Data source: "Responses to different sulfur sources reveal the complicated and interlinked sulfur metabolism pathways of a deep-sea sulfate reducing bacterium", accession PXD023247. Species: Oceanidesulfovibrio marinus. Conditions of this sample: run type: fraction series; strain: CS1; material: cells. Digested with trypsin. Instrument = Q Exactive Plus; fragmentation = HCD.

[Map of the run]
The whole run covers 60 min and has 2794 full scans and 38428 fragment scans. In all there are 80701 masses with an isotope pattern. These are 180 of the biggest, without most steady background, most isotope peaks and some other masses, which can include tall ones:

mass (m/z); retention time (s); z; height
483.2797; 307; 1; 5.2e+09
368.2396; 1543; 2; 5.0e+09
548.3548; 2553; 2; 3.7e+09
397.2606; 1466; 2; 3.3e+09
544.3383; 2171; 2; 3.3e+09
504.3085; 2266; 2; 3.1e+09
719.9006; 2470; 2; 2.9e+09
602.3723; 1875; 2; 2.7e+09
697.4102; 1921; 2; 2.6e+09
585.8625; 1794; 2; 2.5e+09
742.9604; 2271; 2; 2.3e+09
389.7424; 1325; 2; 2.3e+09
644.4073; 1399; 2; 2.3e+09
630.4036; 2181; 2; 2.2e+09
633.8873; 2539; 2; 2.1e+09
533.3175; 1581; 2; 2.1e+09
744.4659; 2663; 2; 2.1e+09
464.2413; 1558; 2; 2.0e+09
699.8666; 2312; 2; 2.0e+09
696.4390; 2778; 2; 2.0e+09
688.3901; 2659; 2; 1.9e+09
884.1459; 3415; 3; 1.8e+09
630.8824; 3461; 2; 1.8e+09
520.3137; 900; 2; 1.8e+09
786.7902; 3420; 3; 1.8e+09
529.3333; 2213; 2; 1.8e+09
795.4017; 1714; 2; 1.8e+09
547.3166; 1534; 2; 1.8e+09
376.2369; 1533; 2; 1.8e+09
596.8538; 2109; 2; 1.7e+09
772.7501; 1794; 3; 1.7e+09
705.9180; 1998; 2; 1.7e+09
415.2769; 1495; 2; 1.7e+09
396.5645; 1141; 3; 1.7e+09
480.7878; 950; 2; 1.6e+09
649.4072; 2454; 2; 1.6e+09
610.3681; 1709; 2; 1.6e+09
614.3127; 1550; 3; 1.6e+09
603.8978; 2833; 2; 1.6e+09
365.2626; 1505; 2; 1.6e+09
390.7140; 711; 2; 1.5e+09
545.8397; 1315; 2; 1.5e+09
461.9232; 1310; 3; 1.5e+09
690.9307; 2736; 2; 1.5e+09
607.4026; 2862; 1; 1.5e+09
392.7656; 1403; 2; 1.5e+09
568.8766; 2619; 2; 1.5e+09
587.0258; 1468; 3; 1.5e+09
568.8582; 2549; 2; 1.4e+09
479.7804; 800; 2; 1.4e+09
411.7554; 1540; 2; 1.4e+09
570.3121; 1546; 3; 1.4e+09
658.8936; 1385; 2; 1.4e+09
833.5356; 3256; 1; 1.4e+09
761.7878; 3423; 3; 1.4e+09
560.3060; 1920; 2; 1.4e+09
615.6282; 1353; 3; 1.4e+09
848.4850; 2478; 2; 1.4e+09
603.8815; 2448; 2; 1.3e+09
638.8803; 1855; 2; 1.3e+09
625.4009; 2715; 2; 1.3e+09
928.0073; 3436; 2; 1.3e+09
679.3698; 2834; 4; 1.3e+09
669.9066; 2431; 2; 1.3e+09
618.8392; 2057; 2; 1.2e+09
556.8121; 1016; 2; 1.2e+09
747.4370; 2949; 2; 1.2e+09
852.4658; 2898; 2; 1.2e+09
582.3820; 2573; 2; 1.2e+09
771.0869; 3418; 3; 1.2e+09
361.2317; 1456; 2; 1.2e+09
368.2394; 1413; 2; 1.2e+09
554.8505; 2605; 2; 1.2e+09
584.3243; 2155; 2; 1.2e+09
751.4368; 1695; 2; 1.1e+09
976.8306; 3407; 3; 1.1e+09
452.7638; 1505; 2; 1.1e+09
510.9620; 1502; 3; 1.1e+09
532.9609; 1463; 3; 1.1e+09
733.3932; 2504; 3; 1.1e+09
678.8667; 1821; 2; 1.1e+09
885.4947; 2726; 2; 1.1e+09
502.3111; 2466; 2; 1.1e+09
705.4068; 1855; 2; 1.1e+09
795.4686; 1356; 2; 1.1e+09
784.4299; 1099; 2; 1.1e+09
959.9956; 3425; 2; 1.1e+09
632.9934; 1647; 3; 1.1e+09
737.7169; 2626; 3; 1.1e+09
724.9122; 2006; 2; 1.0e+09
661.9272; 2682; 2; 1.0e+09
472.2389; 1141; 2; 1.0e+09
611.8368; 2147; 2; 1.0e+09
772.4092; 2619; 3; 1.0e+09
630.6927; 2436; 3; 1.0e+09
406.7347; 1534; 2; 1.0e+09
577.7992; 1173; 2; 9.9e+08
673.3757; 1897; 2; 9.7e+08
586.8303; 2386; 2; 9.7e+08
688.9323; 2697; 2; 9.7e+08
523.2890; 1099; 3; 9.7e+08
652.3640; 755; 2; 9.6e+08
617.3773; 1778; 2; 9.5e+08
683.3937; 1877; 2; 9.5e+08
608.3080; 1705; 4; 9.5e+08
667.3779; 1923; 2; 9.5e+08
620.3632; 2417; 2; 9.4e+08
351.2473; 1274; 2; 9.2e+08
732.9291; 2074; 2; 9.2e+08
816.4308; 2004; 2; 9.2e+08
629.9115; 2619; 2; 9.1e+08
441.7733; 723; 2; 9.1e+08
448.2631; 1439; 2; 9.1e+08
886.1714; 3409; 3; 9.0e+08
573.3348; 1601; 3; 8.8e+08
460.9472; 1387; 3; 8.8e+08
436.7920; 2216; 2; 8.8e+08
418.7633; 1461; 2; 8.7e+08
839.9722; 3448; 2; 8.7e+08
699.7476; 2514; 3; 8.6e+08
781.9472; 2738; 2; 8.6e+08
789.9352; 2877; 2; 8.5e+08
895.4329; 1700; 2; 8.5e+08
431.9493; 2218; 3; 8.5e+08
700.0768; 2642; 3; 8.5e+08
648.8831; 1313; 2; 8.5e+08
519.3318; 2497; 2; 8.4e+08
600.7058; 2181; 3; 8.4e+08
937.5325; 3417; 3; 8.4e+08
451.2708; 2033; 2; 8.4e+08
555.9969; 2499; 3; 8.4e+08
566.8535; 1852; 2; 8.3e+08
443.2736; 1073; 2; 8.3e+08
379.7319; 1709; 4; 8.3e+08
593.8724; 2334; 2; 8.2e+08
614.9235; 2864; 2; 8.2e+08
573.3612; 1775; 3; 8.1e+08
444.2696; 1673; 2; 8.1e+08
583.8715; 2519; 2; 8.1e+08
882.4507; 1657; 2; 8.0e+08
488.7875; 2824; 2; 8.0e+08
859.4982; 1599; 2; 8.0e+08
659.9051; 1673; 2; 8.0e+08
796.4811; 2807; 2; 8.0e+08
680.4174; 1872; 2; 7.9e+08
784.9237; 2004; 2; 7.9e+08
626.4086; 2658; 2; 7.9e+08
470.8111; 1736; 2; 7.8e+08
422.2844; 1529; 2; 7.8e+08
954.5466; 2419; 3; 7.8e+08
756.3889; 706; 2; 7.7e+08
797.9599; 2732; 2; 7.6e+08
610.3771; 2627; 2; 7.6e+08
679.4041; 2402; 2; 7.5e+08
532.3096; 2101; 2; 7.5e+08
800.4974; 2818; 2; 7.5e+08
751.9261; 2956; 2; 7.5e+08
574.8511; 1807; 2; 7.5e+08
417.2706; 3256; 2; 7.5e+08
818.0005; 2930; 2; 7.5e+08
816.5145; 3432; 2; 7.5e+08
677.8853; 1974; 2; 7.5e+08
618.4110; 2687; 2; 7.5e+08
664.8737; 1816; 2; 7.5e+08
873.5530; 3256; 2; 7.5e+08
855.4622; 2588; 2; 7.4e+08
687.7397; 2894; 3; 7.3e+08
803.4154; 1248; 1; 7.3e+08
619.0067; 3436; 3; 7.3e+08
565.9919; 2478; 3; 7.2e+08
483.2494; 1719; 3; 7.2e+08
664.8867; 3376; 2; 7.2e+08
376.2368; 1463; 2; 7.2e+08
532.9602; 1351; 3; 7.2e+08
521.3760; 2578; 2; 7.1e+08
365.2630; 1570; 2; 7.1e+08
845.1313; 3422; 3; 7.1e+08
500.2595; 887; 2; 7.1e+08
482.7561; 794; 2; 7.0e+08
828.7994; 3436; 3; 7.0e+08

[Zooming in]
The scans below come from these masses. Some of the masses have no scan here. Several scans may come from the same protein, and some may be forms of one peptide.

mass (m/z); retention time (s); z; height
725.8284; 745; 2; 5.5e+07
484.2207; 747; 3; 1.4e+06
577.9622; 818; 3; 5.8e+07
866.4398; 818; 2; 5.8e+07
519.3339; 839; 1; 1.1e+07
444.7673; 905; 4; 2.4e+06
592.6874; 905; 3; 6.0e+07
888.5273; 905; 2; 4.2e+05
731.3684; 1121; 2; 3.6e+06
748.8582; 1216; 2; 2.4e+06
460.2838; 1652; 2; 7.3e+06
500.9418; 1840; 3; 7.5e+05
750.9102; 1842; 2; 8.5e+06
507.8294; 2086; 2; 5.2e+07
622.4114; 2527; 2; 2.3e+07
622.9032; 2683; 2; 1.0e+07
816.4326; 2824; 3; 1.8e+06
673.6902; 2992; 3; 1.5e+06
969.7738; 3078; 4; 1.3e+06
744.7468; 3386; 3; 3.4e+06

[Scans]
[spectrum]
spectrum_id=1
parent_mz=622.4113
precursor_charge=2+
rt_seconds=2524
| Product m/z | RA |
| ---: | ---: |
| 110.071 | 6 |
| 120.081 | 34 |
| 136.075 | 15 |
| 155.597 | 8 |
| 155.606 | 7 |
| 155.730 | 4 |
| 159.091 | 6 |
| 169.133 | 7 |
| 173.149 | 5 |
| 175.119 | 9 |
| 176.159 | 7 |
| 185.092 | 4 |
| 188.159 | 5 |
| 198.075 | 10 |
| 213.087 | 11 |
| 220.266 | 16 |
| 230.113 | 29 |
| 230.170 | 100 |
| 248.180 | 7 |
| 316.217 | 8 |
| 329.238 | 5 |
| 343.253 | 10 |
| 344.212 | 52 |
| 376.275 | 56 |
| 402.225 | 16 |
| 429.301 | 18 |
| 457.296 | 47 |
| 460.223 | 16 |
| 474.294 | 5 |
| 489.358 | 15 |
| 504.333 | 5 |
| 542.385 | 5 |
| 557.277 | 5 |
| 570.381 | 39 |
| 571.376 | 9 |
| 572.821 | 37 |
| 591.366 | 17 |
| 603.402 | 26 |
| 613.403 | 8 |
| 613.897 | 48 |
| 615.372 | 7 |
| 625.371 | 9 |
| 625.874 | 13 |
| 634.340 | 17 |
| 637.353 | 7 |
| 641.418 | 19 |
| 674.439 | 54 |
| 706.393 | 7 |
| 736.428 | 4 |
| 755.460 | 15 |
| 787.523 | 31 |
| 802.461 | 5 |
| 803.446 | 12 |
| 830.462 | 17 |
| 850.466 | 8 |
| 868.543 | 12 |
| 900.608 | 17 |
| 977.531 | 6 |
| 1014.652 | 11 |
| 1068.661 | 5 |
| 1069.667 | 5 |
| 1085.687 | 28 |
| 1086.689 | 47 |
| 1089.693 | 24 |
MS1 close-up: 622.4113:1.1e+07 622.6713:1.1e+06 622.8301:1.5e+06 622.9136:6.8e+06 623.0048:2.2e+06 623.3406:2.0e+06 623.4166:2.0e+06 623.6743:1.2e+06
What it could be:
* [TMT6plex]-NLLANLK[TMT6plex], 99%
From: Sec translocon accessory complex subunit YajC (yajC, A0A6P1ZHS1)
Matched peaks: 230.170 [whole tag], 316.217 [a1+], 344.212 [b1+], 376.275 [y1+], 429.301 [a2+], 457.296 [b2+], 489.358 [y2+], 542.385 [a3+], 570.381 [b3+], 603.402 [y3+], 613.403 [precursor-H2O++], 613.897 [precursor-NH3++], 641.418 [b4+], 674.439 [y4+], 755.460 [b5+], 787.523 [y5+], 868.543 [b6+], 900.608 [y6+]

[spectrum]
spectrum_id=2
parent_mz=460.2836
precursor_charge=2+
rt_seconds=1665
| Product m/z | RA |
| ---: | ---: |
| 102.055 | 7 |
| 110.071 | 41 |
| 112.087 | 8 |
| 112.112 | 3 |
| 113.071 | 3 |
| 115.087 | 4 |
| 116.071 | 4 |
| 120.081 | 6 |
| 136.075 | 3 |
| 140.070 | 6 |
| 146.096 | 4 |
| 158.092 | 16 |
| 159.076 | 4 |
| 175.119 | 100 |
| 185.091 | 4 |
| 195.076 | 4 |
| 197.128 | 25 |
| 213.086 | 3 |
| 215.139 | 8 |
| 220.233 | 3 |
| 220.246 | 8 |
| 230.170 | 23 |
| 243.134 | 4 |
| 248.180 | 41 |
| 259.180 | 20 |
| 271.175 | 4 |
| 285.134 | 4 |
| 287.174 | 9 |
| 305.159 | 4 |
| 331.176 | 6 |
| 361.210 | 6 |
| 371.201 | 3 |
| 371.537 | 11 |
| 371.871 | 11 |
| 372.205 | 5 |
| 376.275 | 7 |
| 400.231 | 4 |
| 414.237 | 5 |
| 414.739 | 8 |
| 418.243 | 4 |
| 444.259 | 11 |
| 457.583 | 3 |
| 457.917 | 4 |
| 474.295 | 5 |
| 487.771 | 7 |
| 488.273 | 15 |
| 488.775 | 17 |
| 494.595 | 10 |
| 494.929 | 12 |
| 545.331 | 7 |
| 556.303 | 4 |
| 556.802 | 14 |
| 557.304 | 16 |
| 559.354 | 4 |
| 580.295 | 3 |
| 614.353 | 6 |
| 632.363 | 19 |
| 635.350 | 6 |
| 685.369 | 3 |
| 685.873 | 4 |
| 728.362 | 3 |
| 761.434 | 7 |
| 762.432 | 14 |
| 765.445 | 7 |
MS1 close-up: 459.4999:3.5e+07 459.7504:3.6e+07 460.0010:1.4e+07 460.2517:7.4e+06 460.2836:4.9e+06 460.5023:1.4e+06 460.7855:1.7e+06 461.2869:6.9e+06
What it could be: none found

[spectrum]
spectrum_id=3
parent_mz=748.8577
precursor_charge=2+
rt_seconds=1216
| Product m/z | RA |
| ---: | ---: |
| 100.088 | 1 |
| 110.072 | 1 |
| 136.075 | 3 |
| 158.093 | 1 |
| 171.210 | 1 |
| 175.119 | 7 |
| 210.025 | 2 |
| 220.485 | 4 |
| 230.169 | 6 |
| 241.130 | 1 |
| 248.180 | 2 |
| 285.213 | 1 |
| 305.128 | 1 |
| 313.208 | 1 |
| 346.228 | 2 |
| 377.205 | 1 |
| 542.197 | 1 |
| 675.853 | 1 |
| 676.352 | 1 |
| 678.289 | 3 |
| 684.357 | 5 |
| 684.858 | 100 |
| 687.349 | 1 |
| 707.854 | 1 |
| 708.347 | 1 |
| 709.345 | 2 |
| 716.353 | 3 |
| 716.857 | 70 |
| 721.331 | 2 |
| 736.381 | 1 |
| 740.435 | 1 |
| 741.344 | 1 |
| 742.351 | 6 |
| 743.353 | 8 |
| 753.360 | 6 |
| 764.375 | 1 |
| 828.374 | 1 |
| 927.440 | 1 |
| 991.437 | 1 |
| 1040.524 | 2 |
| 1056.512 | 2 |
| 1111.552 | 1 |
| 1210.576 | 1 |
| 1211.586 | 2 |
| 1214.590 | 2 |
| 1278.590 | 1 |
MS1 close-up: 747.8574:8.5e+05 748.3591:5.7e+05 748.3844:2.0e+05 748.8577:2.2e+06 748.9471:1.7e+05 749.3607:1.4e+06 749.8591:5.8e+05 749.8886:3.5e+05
What it could be:
* [TMT6plex]-M[Oxidation]SSNYYLAM[Oxidation]R, 90%
From: Uncharacterized protein (E8L03_08700, A0ABX6NEH1)
Matched peaks: 136.075 [immonium Y], 158.093 [y1-NH3+], 175.119 [y1+], 230.169 [whole tag], 305.128 [y2-NH3+], 377.205 [b1+], 716.857 [precursor-CH4SO++], 764.375 [b5-CH4SO+], 828.374 [b5+], 927.440 [b6-CH4SO+], 991.437 [b6+], 1040.524 [b7-CH4SO+], 1056.512 [y9-CH4SO+]

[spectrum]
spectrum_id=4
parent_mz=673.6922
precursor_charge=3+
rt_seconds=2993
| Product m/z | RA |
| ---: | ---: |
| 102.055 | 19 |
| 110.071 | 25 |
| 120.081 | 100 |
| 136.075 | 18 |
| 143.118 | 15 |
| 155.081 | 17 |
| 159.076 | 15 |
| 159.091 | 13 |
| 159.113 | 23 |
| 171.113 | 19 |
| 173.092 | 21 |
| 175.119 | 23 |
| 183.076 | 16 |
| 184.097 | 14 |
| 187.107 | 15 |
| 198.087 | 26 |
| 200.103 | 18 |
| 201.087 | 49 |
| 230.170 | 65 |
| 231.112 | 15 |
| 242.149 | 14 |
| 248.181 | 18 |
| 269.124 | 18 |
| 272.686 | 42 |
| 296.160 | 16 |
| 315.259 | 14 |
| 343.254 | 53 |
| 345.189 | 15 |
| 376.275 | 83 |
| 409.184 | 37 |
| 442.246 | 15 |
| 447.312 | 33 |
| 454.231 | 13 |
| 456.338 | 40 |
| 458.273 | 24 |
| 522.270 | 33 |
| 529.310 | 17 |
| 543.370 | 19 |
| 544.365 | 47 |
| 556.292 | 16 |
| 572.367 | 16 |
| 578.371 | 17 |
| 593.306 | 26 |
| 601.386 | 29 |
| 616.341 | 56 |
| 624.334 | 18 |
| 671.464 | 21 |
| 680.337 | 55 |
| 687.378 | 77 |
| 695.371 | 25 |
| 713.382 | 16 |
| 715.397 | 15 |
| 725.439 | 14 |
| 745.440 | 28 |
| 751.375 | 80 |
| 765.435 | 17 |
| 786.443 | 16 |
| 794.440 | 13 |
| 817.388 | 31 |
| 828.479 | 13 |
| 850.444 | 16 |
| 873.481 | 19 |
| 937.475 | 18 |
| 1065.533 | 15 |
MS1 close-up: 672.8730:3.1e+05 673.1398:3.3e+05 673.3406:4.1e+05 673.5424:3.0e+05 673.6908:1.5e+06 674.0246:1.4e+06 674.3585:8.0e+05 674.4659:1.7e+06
What it could be:
* EALGTGLAVAAGASVASALSM[Oxidation]R, 99%
From: Uncharacterized protein (E8L03_08700, A0ABX6NEH1)
Matched peaks: 102.055 [a1+], 173.092 [a2+], 175.119 [y1+], 183.076 [b2-H2O+], 200.103 [internal AAG], 201.087 [b2+], 242.149 [internal ALG], 296.160 [b3-H2O+], 345.189 [y3-CH4SO+], 409.184 [y3+], 454.231 [b5-H2O+], 458.273 [y4-CH4SO+], 522.270 [y4+], 529.310 [y5-CH4SO+], 593.306 [y5+], 616.341 [y6-CH4SO+], 624.334 [b7-H2O+], 680.337 [y6+], 687.378 [y7-CH4SO+], 695.371 [b8-H2O+], 713.382 [b8+], 751.375 [y7+], 786.443 [y8-CH4SO+], 794.440 [b9-H2O+], 850.444 [y8+], 873.481 [y9-CH4SO+], 937.475 [y9+], 1065.533 [y11+]

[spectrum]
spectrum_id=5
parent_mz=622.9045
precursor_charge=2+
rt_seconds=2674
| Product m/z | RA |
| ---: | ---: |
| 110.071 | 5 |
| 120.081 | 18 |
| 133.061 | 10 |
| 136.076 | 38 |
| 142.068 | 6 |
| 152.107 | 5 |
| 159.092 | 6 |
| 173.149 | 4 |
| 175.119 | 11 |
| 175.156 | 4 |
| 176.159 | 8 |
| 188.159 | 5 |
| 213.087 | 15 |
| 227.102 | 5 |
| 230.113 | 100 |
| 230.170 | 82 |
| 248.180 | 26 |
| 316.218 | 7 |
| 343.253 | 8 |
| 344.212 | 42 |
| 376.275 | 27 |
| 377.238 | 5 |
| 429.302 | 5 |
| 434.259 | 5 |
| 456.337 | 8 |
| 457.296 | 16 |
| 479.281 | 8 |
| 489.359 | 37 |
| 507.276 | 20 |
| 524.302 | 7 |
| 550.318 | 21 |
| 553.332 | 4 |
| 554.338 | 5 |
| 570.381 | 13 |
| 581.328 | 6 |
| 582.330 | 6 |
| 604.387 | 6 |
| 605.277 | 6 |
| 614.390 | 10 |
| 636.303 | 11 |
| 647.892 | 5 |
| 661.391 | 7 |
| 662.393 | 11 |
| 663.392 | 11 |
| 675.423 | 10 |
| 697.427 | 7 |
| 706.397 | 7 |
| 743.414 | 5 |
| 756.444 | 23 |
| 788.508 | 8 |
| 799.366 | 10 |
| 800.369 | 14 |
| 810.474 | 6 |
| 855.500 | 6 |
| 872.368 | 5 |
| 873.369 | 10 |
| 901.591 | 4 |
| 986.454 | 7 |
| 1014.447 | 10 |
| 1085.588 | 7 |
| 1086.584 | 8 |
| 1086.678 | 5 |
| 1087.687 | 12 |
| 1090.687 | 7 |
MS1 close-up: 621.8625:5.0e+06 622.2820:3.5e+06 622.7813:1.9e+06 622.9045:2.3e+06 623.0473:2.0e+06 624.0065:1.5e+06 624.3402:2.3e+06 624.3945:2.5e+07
Relative to scan 1, the neutral mass is about 0.99 Da heavier. Recurring here: scan 1's b1+, b2+, b3+, y1+ and y2+. Shifted by that mass: scan 1's b5+ to 756.444, y3+ to 604.387, y4+ to 675.423, y5+ to 788.508, y6+ to 901.591.
What it could be:
* [TMT6plex]-NLLAN[Deamidated]LK[TMT6plex], 99%
From: Sec translocon accessory complex subunit YajC (yajC, A0A6P1ZHS1)
Matched peaks: 230.170 [whole tag], 316.218 [a1+], 344.212 [b1+], 376.275 [y1+], 429.302 [a2+], 457.296 [b2+], 489.359 [y2+], 570.381 [b3+], 604.387 [y3+], 614.390 [precursor-NH3++], 675.423 [y4+], 756.444 [b5+], 788.508 [y5+], 901.591 [y6+]

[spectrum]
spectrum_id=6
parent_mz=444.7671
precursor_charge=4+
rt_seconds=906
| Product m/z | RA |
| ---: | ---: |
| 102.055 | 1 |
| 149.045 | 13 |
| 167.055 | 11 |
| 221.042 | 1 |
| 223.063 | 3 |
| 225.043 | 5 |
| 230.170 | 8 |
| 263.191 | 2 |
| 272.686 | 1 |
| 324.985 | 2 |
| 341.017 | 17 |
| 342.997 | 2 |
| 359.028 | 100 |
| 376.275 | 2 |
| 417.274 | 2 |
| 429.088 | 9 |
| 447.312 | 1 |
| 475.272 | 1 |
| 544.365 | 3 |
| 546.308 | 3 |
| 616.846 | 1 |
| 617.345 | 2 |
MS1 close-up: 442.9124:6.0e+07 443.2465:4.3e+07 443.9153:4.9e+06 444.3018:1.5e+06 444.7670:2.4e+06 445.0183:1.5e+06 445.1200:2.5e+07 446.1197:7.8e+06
What it could be:
* [TMT6plex]-SASAAEEK[TMT6plex]PAK[TMT6plex], 90%
From: Uncharacterized protein (E8L03_08700, A0ABX6NEH1)
Matched peaks: 102.055 [immonium E], 230.170 [whole tag], 272.686 [y3++], 376.275 [y1+], 447.312 [y2+], 475.272 [b3+], 544.365 [y3+], 546.308 [b4+], 616.846 [b8++], 617.345 [b5+]

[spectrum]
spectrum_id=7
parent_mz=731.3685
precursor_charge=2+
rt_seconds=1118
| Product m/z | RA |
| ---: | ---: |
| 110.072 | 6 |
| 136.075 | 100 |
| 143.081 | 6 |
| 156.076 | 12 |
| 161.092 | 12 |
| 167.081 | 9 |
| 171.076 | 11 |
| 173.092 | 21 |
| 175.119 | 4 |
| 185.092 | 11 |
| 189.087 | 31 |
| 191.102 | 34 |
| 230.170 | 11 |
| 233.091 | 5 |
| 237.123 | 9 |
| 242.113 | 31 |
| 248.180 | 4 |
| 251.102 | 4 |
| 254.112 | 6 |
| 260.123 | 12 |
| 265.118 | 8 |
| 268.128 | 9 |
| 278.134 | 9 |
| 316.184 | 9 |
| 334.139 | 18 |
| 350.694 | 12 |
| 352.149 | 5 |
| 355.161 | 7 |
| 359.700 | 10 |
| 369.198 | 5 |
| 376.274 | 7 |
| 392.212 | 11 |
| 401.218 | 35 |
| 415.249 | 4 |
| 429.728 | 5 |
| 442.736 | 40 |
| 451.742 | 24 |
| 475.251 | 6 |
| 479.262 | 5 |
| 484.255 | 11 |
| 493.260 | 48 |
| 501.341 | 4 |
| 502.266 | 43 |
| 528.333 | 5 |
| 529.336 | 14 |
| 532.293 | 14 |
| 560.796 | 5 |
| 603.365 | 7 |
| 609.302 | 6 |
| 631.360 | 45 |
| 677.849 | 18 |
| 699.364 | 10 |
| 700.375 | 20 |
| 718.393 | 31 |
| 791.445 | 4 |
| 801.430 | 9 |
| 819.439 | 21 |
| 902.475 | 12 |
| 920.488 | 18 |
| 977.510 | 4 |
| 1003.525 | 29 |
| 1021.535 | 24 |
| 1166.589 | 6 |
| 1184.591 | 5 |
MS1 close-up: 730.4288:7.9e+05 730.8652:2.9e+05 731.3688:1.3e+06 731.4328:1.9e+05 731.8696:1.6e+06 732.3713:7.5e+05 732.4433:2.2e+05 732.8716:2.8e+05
What it could be:
* [TMT6plex]-GSTGVSTTTYSTA, 99%
From: Uncharacterized protein (E8L03_08700, A0ABX6NEH1)
Matched peaks: 136.075 [immonium Y], 161.092 [internal ST-CO], 171.076 [internal ST-H2O], 173.092 [y2-H2O+], 189.087 [internal ST], 191.102 [y2+], 230.170 [whole tag], 233.091 [internal YS-H2O], 237.123 [internal TY-CO], 251.102 [internal YS], 260.123 [y3-H2O+], 265.118 [internal TY], 278.134 [y3+], 334.139 [internal TYS-H2O], 352.149 [internal TYS], 532.293 [b4+], 603.365 [a5+], 631.360 [b5+], 700.375 [b6-H2O+], 718.393 [b6+], 791.445 [a7+], 801.430 [b7-H2O+], 819.439 [b7+], 902.475 [b8-H2O+], 920.488 [b8+], 1003.525 [b9-H2O+], 1021.535 [b9+], 1166.589 [b10-H2O+], 1184.591 [b10+]

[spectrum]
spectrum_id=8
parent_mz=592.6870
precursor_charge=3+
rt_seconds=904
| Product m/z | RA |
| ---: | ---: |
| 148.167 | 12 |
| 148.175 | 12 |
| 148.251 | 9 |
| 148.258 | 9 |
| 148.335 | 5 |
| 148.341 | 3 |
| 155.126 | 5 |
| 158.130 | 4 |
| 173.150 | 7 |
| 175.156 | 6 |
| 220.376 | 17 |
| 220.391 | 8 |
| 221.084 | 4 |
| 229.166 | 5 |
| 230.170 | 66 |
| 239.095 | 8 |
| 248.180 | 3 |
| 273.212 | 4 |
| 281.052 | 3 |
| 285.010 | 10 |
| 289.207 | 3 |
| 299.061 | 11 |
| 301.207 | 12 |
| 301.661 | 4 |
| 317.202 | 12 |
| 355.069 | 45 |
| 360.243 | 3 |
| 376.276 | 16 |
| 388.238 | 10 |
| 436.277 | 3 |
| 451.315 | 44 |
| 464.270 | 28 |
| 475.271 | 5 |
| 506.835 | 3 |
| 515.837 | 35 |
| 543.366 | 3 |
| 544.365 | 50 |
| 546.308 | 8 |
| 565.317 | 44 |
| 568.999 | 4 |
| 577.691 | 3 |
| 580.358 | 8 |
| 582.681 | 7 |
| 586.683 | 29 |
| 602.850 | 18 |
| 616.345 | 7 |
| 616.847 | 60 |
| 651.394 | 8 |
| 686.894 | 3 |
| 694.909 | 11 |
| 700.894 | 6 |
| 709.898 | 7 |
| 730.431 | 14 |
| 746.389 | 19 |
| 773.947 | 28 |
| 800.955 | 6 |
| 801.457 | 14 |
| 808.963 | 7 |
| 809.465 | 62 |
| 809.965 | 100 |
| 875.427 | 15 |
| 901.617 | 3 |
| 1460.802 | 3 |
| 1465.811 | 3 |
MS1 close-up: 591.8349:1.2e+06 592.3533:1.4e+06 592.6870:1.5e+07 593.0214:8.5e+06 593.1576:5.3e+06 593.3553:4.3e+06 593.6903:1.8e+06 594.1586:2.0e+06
The same neutral mass as scan 6, at another charge and at about the same time. Recurring here: that scan's b3+, b4+, b8++, y1+ and y3+.
What it could be:
* [TMT6plex]-SASAAEEK[TMT6plex]PAK[TMT6plex], 99%
From: Uncharacterized protein (E8L03_08700, A0ABX6NEH1)
Matched peaks: 230.170 [whole tag], 289.207 [a1+], 317.202 [b1+], 360.243 [a2+], 376.276 [y1+], 388.238 [b2+], 451.315 [y4++], 475.271 [b3+], 506.835 [y5-H2O++], 515.837 [y5++], 544.365 [y3+], 546.308 [b4+], 580.358 [y6++], 586.683 [precursor-H2O+++], 616.847 [b8++], 651.394 [y8++], 694.909 [y9++], 700.894 [b10++], 730.431 [y10++], 746.389 [b6+], 875.427 [b7+], 901.617 [y4+]

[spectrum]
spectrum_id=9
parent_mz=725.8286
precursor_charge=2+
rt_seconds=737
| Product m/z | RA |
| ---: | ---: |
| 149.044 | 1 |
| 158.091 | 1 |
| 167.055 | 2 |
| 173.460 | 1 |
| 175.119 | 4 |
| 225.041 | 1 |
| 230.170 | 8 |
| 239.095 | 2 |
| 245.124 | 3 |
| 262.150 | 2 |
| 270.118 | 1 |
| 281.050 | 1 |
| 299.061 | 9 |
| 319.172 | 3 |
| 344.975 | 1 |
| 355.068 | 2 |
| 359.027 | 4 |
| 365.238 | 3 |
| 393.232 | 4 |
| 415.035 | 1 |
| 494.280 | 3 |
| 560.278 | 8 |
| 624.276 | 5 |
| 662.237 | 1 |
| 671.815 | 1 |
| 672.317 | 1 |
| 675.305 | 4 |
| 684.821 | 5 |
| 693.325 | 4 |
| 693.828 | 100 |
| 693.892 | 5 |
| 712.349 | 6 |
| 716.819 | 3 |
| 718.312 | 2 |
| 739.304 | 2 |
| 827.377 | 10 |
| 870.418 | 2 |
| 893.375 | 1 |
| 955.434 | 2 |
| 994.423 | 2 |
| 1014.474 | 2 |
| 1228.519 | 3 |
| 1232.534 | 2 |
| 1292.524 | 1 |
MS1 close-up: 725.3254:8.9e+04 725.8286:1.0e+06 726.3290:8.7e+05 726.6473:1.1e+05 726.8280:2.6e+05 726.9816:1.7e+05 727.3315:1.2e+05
What it could be:
* [TMT6plex]-YTW[Dioxidation]DQSM[Oxidation]SR, 90%
From: Uncharacterized protein (E8L03_08700, A0ABX6NEH1)
Matched peaks: 158.091 [y1-NH3+], 175.119 [y1+], 230.170 [whole tag], 245.124 [y2-NH3+], 262.150 [y2+], 365.238 [a1+], 393.232 [b1+], 494.280 [b2+], 560.278 [y5-CH4SO+], 624.276 [y5+], 675.305 [y6-CH4SO+], 693.828 [precursor-CH4SO++], 712.349 [b3+], 716.819 [precursor-H2O++], 739.304 [y6+], 827.377 [b4+], 893.375 [y7-CH4SO+], 955.434 [b5+], 994.423 [y8-CH4SO+]

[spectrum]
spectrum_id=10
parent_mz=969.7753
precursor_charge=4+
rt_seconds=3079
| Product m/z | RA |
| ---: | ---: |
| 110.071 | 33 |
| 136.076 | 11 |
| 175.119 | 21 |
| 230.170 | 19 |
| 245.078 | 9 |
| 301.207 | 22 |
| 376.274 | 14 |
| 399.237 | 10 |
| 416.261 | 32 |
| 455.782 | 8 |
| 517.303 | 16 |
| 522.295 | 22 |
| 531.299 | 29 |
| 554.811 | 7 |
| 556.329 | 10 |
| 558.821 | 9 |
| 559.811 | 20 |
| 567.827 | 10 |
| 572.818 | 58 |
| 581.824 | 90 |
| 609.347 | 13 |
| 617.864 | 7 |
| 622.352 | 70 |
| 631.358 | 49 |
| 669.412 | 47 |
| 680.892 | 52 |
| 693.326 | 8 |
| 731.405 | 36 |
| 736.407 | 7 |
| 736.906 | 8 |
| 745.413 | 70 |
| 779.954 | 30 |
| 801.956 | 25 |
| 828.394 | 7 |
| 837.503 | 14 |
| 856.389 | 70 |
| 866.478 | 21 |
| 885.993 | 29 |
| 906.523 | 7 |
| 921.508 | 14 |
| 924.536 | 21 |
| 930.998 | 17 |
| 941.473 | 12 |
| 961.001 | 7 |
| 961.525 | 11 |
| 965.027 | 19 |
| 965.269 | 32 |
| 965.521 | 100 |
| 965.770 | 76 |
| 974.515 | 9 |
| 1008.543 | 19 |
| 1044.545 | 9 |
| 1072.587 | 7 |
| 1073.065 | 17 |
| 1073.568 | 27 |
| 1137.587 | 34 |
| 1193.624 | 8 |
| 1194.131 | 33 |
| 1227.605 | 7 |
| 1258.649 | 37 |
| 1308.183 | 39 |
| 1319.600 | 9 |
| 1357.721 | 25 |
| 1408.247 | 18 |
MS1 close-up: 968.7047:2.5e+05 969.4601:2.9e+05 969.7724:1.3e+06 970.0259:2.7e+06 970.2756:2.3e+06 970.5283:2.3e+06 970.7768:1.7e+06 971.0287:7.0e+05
What it could be:
* [TMT6plex]-APSALPASHTVVEIEESSAPDK[TMT6plex]ELLDSIDQLR, 99%
From: HDOD domain-containing protein (DQK91_00545, A0A6P1ZPL7)
Matched peaks: 110.071 [immonium H], 175.119 [y1+], 230.170 [whole tag], 301.207 [b1+], 399.237 [y3-NH3+], 416.261 [y3+], 522.295 [b9-H2O++], 556.329 [b4+], 572.818 [b10-H2O++], 581.824 [b10++], 622.352 [b11-H2O++], 631.358 [b11++], 669.412 [b5+], 680.892 [b12++], 731.405 [y6+], 736.407 [b13-H2O++], 736.906 [b13-H2O++ iso1], 745.413 [b13++], 779.954 [y11++], 801.956 [b14++], 837.503 [b7+], 866.478 [b15++], 885.993 [y13++], 906.523 [b8-H2O+], 921.508 [y14++], 924.536 [b8+], 930.998 [b16++], 965.027 [y15++], 965.269 [precursor-H2O++++], 965.521 [precursor-NH3++++], 965.770 [precursor-NH3++++ iso1], 974.515 [b17++], 1008.543 [y16++], 1044.545 [b19-H2O++], 1073.065 [y17++], 1073.568 [y17++ iso1], 1137.587 [y18++], 1194.131 [y19++], 1258.649 [y20++], 1308.183 [y21++], 1357.721 [y22++], 1408.247 [y23++]

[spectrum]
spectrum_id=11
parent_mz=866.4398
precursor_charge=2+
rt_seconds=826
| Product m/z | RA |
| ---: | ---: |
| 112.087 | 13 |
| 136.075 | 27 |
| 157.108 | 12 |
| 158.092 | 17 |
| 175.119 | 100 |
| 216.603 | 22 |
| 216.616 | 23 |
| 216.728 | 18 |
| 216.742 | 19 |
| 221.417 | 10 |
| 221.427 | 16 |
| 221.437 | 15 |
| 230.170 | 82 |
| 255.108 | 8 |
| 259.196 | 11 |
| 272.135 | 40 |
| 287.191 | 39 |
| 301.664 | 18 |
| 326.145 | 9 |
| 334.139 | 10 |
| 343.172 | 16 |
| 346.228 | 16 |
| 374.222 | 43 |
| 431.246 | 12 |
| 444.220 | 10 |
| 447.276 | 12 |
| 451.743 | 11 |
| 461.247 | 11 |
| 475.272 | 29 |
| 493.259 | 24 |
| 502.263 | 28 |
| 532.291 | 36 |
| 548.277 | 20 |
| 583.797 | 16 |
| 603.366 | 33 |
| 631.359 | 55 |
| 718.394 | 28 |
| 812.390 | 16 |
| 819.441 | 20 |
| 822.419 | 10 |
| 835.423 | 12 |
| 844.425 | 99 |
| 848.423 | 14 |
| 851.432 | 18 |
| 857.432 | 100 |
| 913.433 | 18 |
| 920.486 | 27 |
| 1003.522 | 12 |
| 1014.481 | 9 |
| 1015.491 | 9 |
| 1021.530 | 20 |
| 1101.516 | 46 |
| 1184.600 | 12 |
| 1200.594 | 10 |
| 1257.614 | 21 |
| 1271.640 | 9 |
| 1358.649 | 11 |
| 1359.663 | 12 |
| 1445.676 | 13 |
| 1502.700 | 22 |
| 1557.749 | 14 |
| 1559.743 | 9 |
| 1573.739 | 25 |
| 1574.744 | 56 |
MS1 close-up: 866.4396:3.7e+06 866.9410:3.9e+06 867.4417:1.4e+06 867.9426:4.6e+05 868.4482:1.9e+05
Against scan 7, this peptide measures about 270.14 Da heavier. Shared peaks include that scan's b4+, b5+, b6+, b7+, b8+, b9+ and b10+. Shifted by that mass: scan 7's y2+ to 461.247 (y4+ here), y3+ to 548.277 (y5+ here).
What it could be:
* [TMT6plex]-GSTGVSTTTYSTANR, 99%
From: Uncharacterized protein (E8L03_08700, A0ABX6NEH1)
Matched peaks: 112.087 [immonium R-NH3], 136.075 [immonium Y], 157.108 [y1-H2O+], 158.092 [y1-NH3+], 175.119 [y1+], 230.170 [whole tag], 259.196 [a1+], 272.135 [y2-NH3+], 287.191 [b1+], 343.172 [y3-NH3+], 346.228 [a2+], 374.222 [b2+], 444.220 [y4-NH3+], 447.276 [a3+], 461.247 [y4+], 475.272 [b3+], 532.291 [b4+], 548.277 [y5+], 603.366 [a5+], 631.359 [b5+], 718.394 [b6+], 812.390 [y7+], 819.441 [b7+], 857.432 [precursor-H2O++], 913.433 [y8+], 920.486 [b8+], 1003.522 [b9-H2O+], 1014.481 [y9+], 1015.491 [y9+ iso1], 1021.530 [b9+], 1101.516 [y10+], 1184.600 [b10+], 1200.594 [y11+], 1257.614 [y12+], 1271.640 [b11+], 1358.649 [y13+], 1359.663 [y13+ iso1], 1445.676 [y14+], 1557.749 [b14+]

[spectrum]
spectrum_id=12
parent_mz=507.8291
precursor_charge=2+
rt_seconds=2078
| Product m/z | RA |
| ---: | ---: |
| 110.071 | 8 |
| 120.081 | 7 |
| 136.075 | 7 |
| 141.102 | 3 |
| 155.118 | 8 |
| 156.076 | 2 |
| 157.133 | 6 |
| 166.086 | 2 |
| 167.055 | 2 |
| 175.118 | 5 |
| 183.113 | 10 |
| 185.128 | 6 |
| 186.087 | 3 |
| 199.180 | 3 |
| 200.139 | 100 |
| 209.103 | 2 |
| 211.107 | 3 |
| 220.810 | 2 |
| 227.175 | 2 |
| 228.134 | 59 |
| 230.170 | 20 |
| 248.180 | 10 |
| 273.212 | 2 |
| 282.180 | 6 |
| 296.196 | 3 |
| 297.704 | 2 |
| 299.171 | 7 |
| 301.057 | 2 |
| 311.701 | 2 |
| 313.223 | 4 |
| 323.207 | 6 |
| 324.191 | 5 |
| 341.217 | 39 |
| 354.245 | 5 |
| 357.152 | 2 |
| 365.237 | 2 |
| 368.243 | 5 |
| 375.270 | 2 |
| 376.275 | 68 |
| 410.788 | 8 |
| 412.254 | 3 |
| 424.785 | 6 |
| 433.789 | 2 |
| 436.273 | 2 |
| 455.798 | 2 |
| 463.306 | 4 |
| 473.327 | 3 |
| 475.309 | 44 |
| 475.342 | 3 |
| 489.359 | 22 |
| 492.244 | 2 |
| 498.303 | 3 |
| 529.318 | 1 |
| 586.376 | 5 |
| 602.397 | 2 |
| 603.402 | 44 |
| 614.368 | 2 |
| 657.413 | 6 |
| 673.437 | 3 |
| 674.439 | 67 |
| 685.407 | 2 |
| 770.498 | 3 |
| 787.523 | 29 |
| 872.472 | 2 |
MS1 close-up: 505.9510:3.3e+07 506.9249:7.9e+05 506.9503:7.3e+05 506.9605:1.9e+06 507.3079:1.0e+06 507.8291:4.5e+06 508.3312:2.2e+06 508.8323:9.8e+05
Compared with scan 1, the neutral mass is about 229.16 Da lighter. Shared peaks include that scan's y1+, y2+, y3+, y4+ and y5+. Moved by the same mass: that scan's b2+ to 228.134, b3+ to 341.217, b4+ to 412.254.
What it could be:
* NLLANLK[TMT6plex], 98%
From: Sec translocon accessory complex subunit YajC (yajC, A0A6P1ZHS1)
Matched peaks: 157.133 [internal LA-CO], 185.128 [internal LA], 186.087 [internal AN], 199.180 [internal LL-CO], 200.139 [a2+], 211.107 [b2-NH3+], 227.175 [internal LL], 228.134 [b2+], 230.170 [whole tag], 299.171 [internal LAN], 313.223 [a3+], 323.207 [b3-H2O+], 324.191 [b3-NH3+], 341.217 [b3+], 376.275 [y1+], 412.254 [b4+], 489.359 [y2+], 586.376 [y3-NH3+], 603.402 [y3+], 657.413 [y4-NH3+], 674.439 [y4+], 770.498 [y5-NH3+], 787.523 [y5+]

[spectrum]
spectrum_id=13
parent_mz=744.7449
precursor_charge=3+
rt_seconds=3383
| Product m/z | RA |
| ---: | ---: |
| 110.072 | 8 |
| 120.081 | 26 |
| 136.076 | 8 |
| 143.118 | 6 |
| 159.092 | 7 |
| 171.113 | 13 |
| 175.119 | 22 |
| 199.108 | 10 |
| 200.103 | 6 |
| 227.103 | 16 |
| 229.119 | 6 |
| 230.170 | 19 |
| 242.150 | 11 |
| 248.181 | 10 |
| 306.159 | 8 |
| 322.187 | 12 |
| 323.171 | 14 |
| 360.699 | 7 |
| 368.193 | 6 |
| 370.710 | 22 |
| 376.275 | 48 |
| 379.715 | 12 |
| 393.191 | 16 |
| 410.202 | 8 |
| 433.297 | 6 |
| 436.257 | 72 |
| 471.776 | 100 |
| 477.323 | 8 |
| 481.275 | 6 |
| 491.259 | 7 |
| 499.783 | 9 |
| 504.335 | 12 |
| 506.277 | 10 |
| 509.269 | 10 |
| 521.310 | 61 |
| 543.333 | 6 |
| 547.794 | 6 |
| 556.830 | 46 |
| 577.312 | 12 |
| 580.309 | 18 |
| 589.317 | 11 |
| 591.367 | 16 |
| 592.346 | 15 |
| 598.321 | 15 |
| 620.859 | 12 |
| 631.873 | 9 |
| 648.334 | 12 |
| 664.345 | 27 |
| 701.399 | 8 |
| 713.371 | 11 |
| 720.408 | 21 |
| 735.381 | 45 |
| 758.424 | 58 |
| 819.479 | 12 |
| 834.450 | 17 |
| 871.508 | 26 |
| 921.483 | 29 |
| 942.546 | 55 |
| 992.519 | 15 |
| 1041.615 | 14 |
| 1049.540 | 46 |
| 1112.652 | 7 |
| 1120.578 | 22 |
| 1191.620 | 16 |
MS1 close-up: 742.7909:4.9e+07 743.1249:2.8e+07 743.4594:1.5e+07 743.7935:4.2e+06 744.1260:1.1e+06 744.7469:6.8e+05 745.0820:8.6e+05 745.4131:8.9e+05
What it could be:
* [TMT6plex]-EALGTGLAVAAGASVASALSMR, 99%
From: Uncharacterized protein (E8L03_08700, A0ABX6NEH1)
Matched peaks: 175.119 [y1+], 200.103 [internal AAG], 230.170 [whole tag], 242.150 [internal ALG], 306.159 [y2+], 368.193 [y7++], 393.191 [y3+], 506.277 [y4+], 543.333 [b3+], 577.312 [y5+], 664.345 [y6+], 701.399 [b5+], 735.381 [y7+], 758.424 [b6+], 834.450 [y8+], 871.508 [b7+], 921.483 [y9+], 942.546 [b8+], 992.519 [y10+], 1041.615 [b9+], 1049.540 [y11+], 1112.652 [b10+], 1120.578 [y12+], 1191.620 [y13+]

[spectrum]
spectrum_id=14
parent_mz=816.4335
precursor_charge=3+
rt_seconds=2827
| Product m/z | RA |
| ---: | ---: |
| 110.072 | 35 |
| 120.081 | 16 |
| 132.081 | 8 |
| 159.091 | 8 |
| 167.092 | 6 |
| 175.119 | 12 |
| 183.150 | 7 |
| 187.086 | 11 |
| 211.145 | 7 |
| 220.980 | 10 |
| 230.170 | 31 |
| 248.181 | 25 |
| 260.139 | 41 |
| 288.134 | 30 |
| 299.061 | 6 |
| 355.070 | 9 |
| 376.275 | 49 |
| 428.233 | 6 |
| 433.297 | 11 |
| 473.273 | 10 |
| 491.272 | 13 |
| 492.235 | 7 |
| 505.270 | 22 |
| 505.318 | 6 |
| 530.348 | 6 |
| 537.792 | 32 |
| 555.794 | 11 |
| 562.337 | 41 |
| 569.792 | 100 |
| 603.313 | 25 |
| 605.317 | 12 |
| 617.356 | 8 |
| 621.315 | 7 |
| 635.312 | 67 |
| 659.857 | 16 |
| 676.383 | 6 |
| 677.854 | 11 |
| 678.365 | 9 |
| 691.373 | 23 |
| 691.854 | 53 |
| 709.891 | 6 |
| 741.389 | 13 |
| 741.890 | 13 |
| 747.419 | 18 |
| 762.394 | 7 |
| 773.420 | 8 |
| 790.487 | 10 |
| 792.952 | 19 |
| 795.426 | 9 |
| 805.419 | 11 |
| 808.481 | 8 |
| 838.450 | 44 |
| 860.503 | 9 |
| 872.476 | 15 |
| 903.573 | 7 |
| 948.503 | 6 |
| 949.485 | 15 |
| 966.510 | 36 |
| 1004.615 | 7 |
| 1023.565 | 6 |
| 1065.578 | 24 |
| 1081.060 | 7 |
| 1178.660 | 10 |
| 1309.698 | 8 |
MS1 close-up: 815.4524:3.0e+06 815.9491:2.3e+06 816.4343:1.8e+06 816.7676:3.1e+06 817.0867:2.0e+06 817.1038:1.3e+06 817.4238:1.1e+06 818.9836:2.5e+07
What it could be:
* [TMT6plex]-M[Oxidation]DLPIGHEMLVQFEGEK[TMT6plex], 99%
From: Flagellar brake protein (DQK91_12635, A0A6P1ZF09)
Matched peaks: 110.072 [immonium H], 120.081 [immonium F], 183.150 [internal LP-CO], 211.145 [internal LP], 230.170 [whole tag], 376.275 [y1+], 428.233 [b2-CH4SO+], 492.235 [b2+], 505.270 [b7++], 505.318 [y2+], 562.337 [y3+], 569.792 [b8++], 605.317 [b3+], 635.312 [b9++], 691.854 [b10++], 741.389 [b11++], 741.890 [b11++ iso1], 805.419 [b12++], 808.481 [b6-CH4SO+], 838.450 [y5+], 872.476 [b6+], 948.503 [y6-H2O+], 949.485 [y6-NH3+], 966.510 [y6+], 1065.578 [y7+], 1178.660 [y8+], 1309.698 [y9+]

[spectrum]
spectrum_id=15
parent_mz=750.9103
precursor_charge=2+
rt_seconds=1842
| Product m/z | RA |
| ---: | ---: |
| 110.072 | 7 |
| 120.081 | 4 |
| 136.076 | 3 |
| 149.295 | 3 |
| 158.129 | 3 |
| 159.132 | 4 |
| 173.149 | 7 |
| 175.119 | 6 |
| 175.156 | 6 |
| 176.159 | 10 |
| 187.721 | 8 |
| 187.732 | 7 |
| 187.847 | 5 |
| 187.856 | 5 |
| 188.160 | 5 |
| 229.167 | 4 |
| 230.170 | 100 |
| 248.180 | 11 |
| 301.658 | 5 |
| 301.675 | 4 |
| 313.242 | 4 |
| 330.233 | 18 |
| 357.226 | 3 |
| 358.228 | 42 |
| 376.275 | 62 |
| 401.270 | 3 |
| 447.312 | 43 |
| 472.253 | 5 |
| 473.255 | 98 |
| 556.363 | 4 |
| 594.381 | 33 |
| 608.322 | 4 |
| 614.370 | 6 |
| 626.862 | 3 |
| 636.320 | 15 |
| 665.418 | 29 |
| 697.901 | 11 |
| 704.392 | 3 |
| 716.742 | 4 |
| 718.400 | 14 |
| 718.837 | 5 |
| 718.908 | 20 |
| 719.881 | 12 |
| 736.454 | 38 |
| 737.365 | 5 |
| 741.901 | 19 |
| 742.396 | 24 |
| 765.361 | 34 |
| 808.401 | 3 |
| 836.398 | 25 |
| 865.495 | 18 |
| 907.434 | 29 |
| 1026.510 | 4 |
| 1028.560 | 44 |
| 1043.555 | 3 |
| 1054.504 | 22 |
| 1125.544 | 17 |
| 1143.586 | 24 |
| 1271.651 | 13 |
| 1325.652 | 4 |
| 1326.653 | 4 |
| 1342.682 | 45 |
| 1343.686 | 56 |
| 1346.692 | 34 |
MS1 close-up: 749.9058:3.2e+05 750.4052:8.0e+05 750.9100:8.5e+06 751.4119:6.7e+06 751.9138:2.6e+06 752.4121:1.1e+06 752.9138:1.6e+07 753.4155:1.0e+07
What it could be:
* [TMT6plex]-QDYEAAFAK[TMT6plex], 99%
From: Agmatine deiminase family protein (E8L03_20435, A0ABX6NKN5)
Matched peaks: 120.081 [immonium F], 136.076 [immonium Y], 230.170 [whole tag], 330.233 [a1+], 358.228 [b1+], 376.275 [y1+], 447.312 [y2+], 473.255 [b2+], 594.381 [y3+], 608.322 [a3+], 636.320 [b3+], 665.418 [y4+], 736.454 [y5+], 737.365 [a4+], 741.901 [precursor-H2O++], 742.396 [precursor-NH3++], 765.361 [b4+], 808.401 [a5+], 836.398 [b5+], 865.495 [y6+], 907.434 [b6+], 1026.510 [a7+], 1028.560 [y7+], 1054.504 [b7+], 1125.544 [b8+], 1143.586 [y8+]

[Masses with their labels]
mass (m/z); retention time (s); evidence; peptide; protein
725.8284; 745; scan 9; [TMT6plex]-YTW[Dioxidation]DQSM[Oxidation]SR; Uncharacterized protein (A0ABX6NEH1)
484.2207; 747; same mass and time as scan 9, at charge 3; [TMT6plex]-YTW[Dioxidation]DQSM[Oxidation]SR; Uncharacterized protein (A0ABX6NEH1)
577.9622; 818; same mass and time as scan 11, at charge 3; [TMT6plex]-GSTGVSTTTYSTANR; Uncharacterized protein (A0ABX6NEH1)
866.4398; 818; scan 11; [TMT6plex]-GSTGVSTTTYSTANR; Uncharacterized protein (A0ABX6NEH1)
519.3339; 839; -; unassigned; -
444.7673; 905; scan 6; [TMT6plex]-SASAAEEK[TMT6plex]PAK[TMT6plex]; Uncharacterized protein (A0ABX6NEH1)
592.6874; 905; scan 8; [TMT6plex]-SASAAEEK[TMT6plex]PAK[TMT6plex]; Uncharacterized protein (A0ABX6NEH1)
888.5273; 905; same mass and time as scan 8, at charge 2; [TMT6plex]-SASAAEEK[TMT6plex]PAK[TMT6plex]; Uncharacterized protein (A0ABX6NEH1)
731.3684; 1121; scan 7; [TMT6plex]-GSTGVSTTTYSTA; Uncharacterized protein (A0ABX6NEH1)
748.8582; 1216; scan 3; [TMT6plex]-M[Oxidation]SSNYYLAM[Oxidation]R; Uncharacterized protein (A0ABX6NEH1)
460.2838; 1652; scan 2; unassigned; -
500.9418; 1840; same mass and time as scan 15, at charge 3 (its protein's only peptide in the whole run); [TMT6plex]-QDYEAAFAK[TMT6plex]; Agmatine deiminase family protein (A0ABX6NKN5) (rests on one peptide)
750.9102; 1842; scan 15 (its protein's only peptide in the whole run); [TMT6plex]-QDYEAAFAK[TMT6plex]; Agmatine deiminase family protein (A0ABX6NKN5) (rests on one peptide)
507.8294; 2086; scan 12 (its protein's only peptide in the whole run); NLLANLK[TMT6plex]; yajC (rests on one peptide)
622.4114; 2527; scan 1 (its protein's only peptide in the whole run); [TMT6plex]-NLLANLK[TMT6plex]; yajC (rests on one peptide)
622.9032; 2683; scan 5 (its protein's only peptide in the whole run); [TMT6plex]-NLLAN[Deamidated]LK[TMT6plex]; yajC (rests on one peptide)
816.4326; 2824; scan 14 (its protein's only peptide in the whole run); [TMT6plex]-M[Oxidation]DLPIGHEMLVQFEGEK[TMT6plex]; Flagellar brake protein (A0A6P1ZF09) (rests on one peptide)
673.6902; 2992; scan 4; EALGTGLAVAAGASVASALSM[Oxidation]R; Uncharacterized protein (A0ABX6NEH1)
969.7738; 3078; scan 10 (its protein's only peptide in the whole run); [TMT6plex]-APSALPASHTVVEIEESSAPDK[TMT6plex]ELLDSIDQLR; HDOD domain-containing protein (A0A6P1ZPL7) (rests on one peptide)
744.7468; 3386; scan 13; [TMT6plex]-EALGTGLAVAAGASVASALSMR; Uncharacterized protein (A0ABX6NEH1)

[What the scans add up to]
- Scans 3, 4, 6, 7, 8, 9, 11 and 13: 6 peptides of Uncharacterized protein (E8L03_08700, A0ABX6NEH1). These scans cover residues 1-25, 66-87, 104-112 and 118-128 of its 140 residues.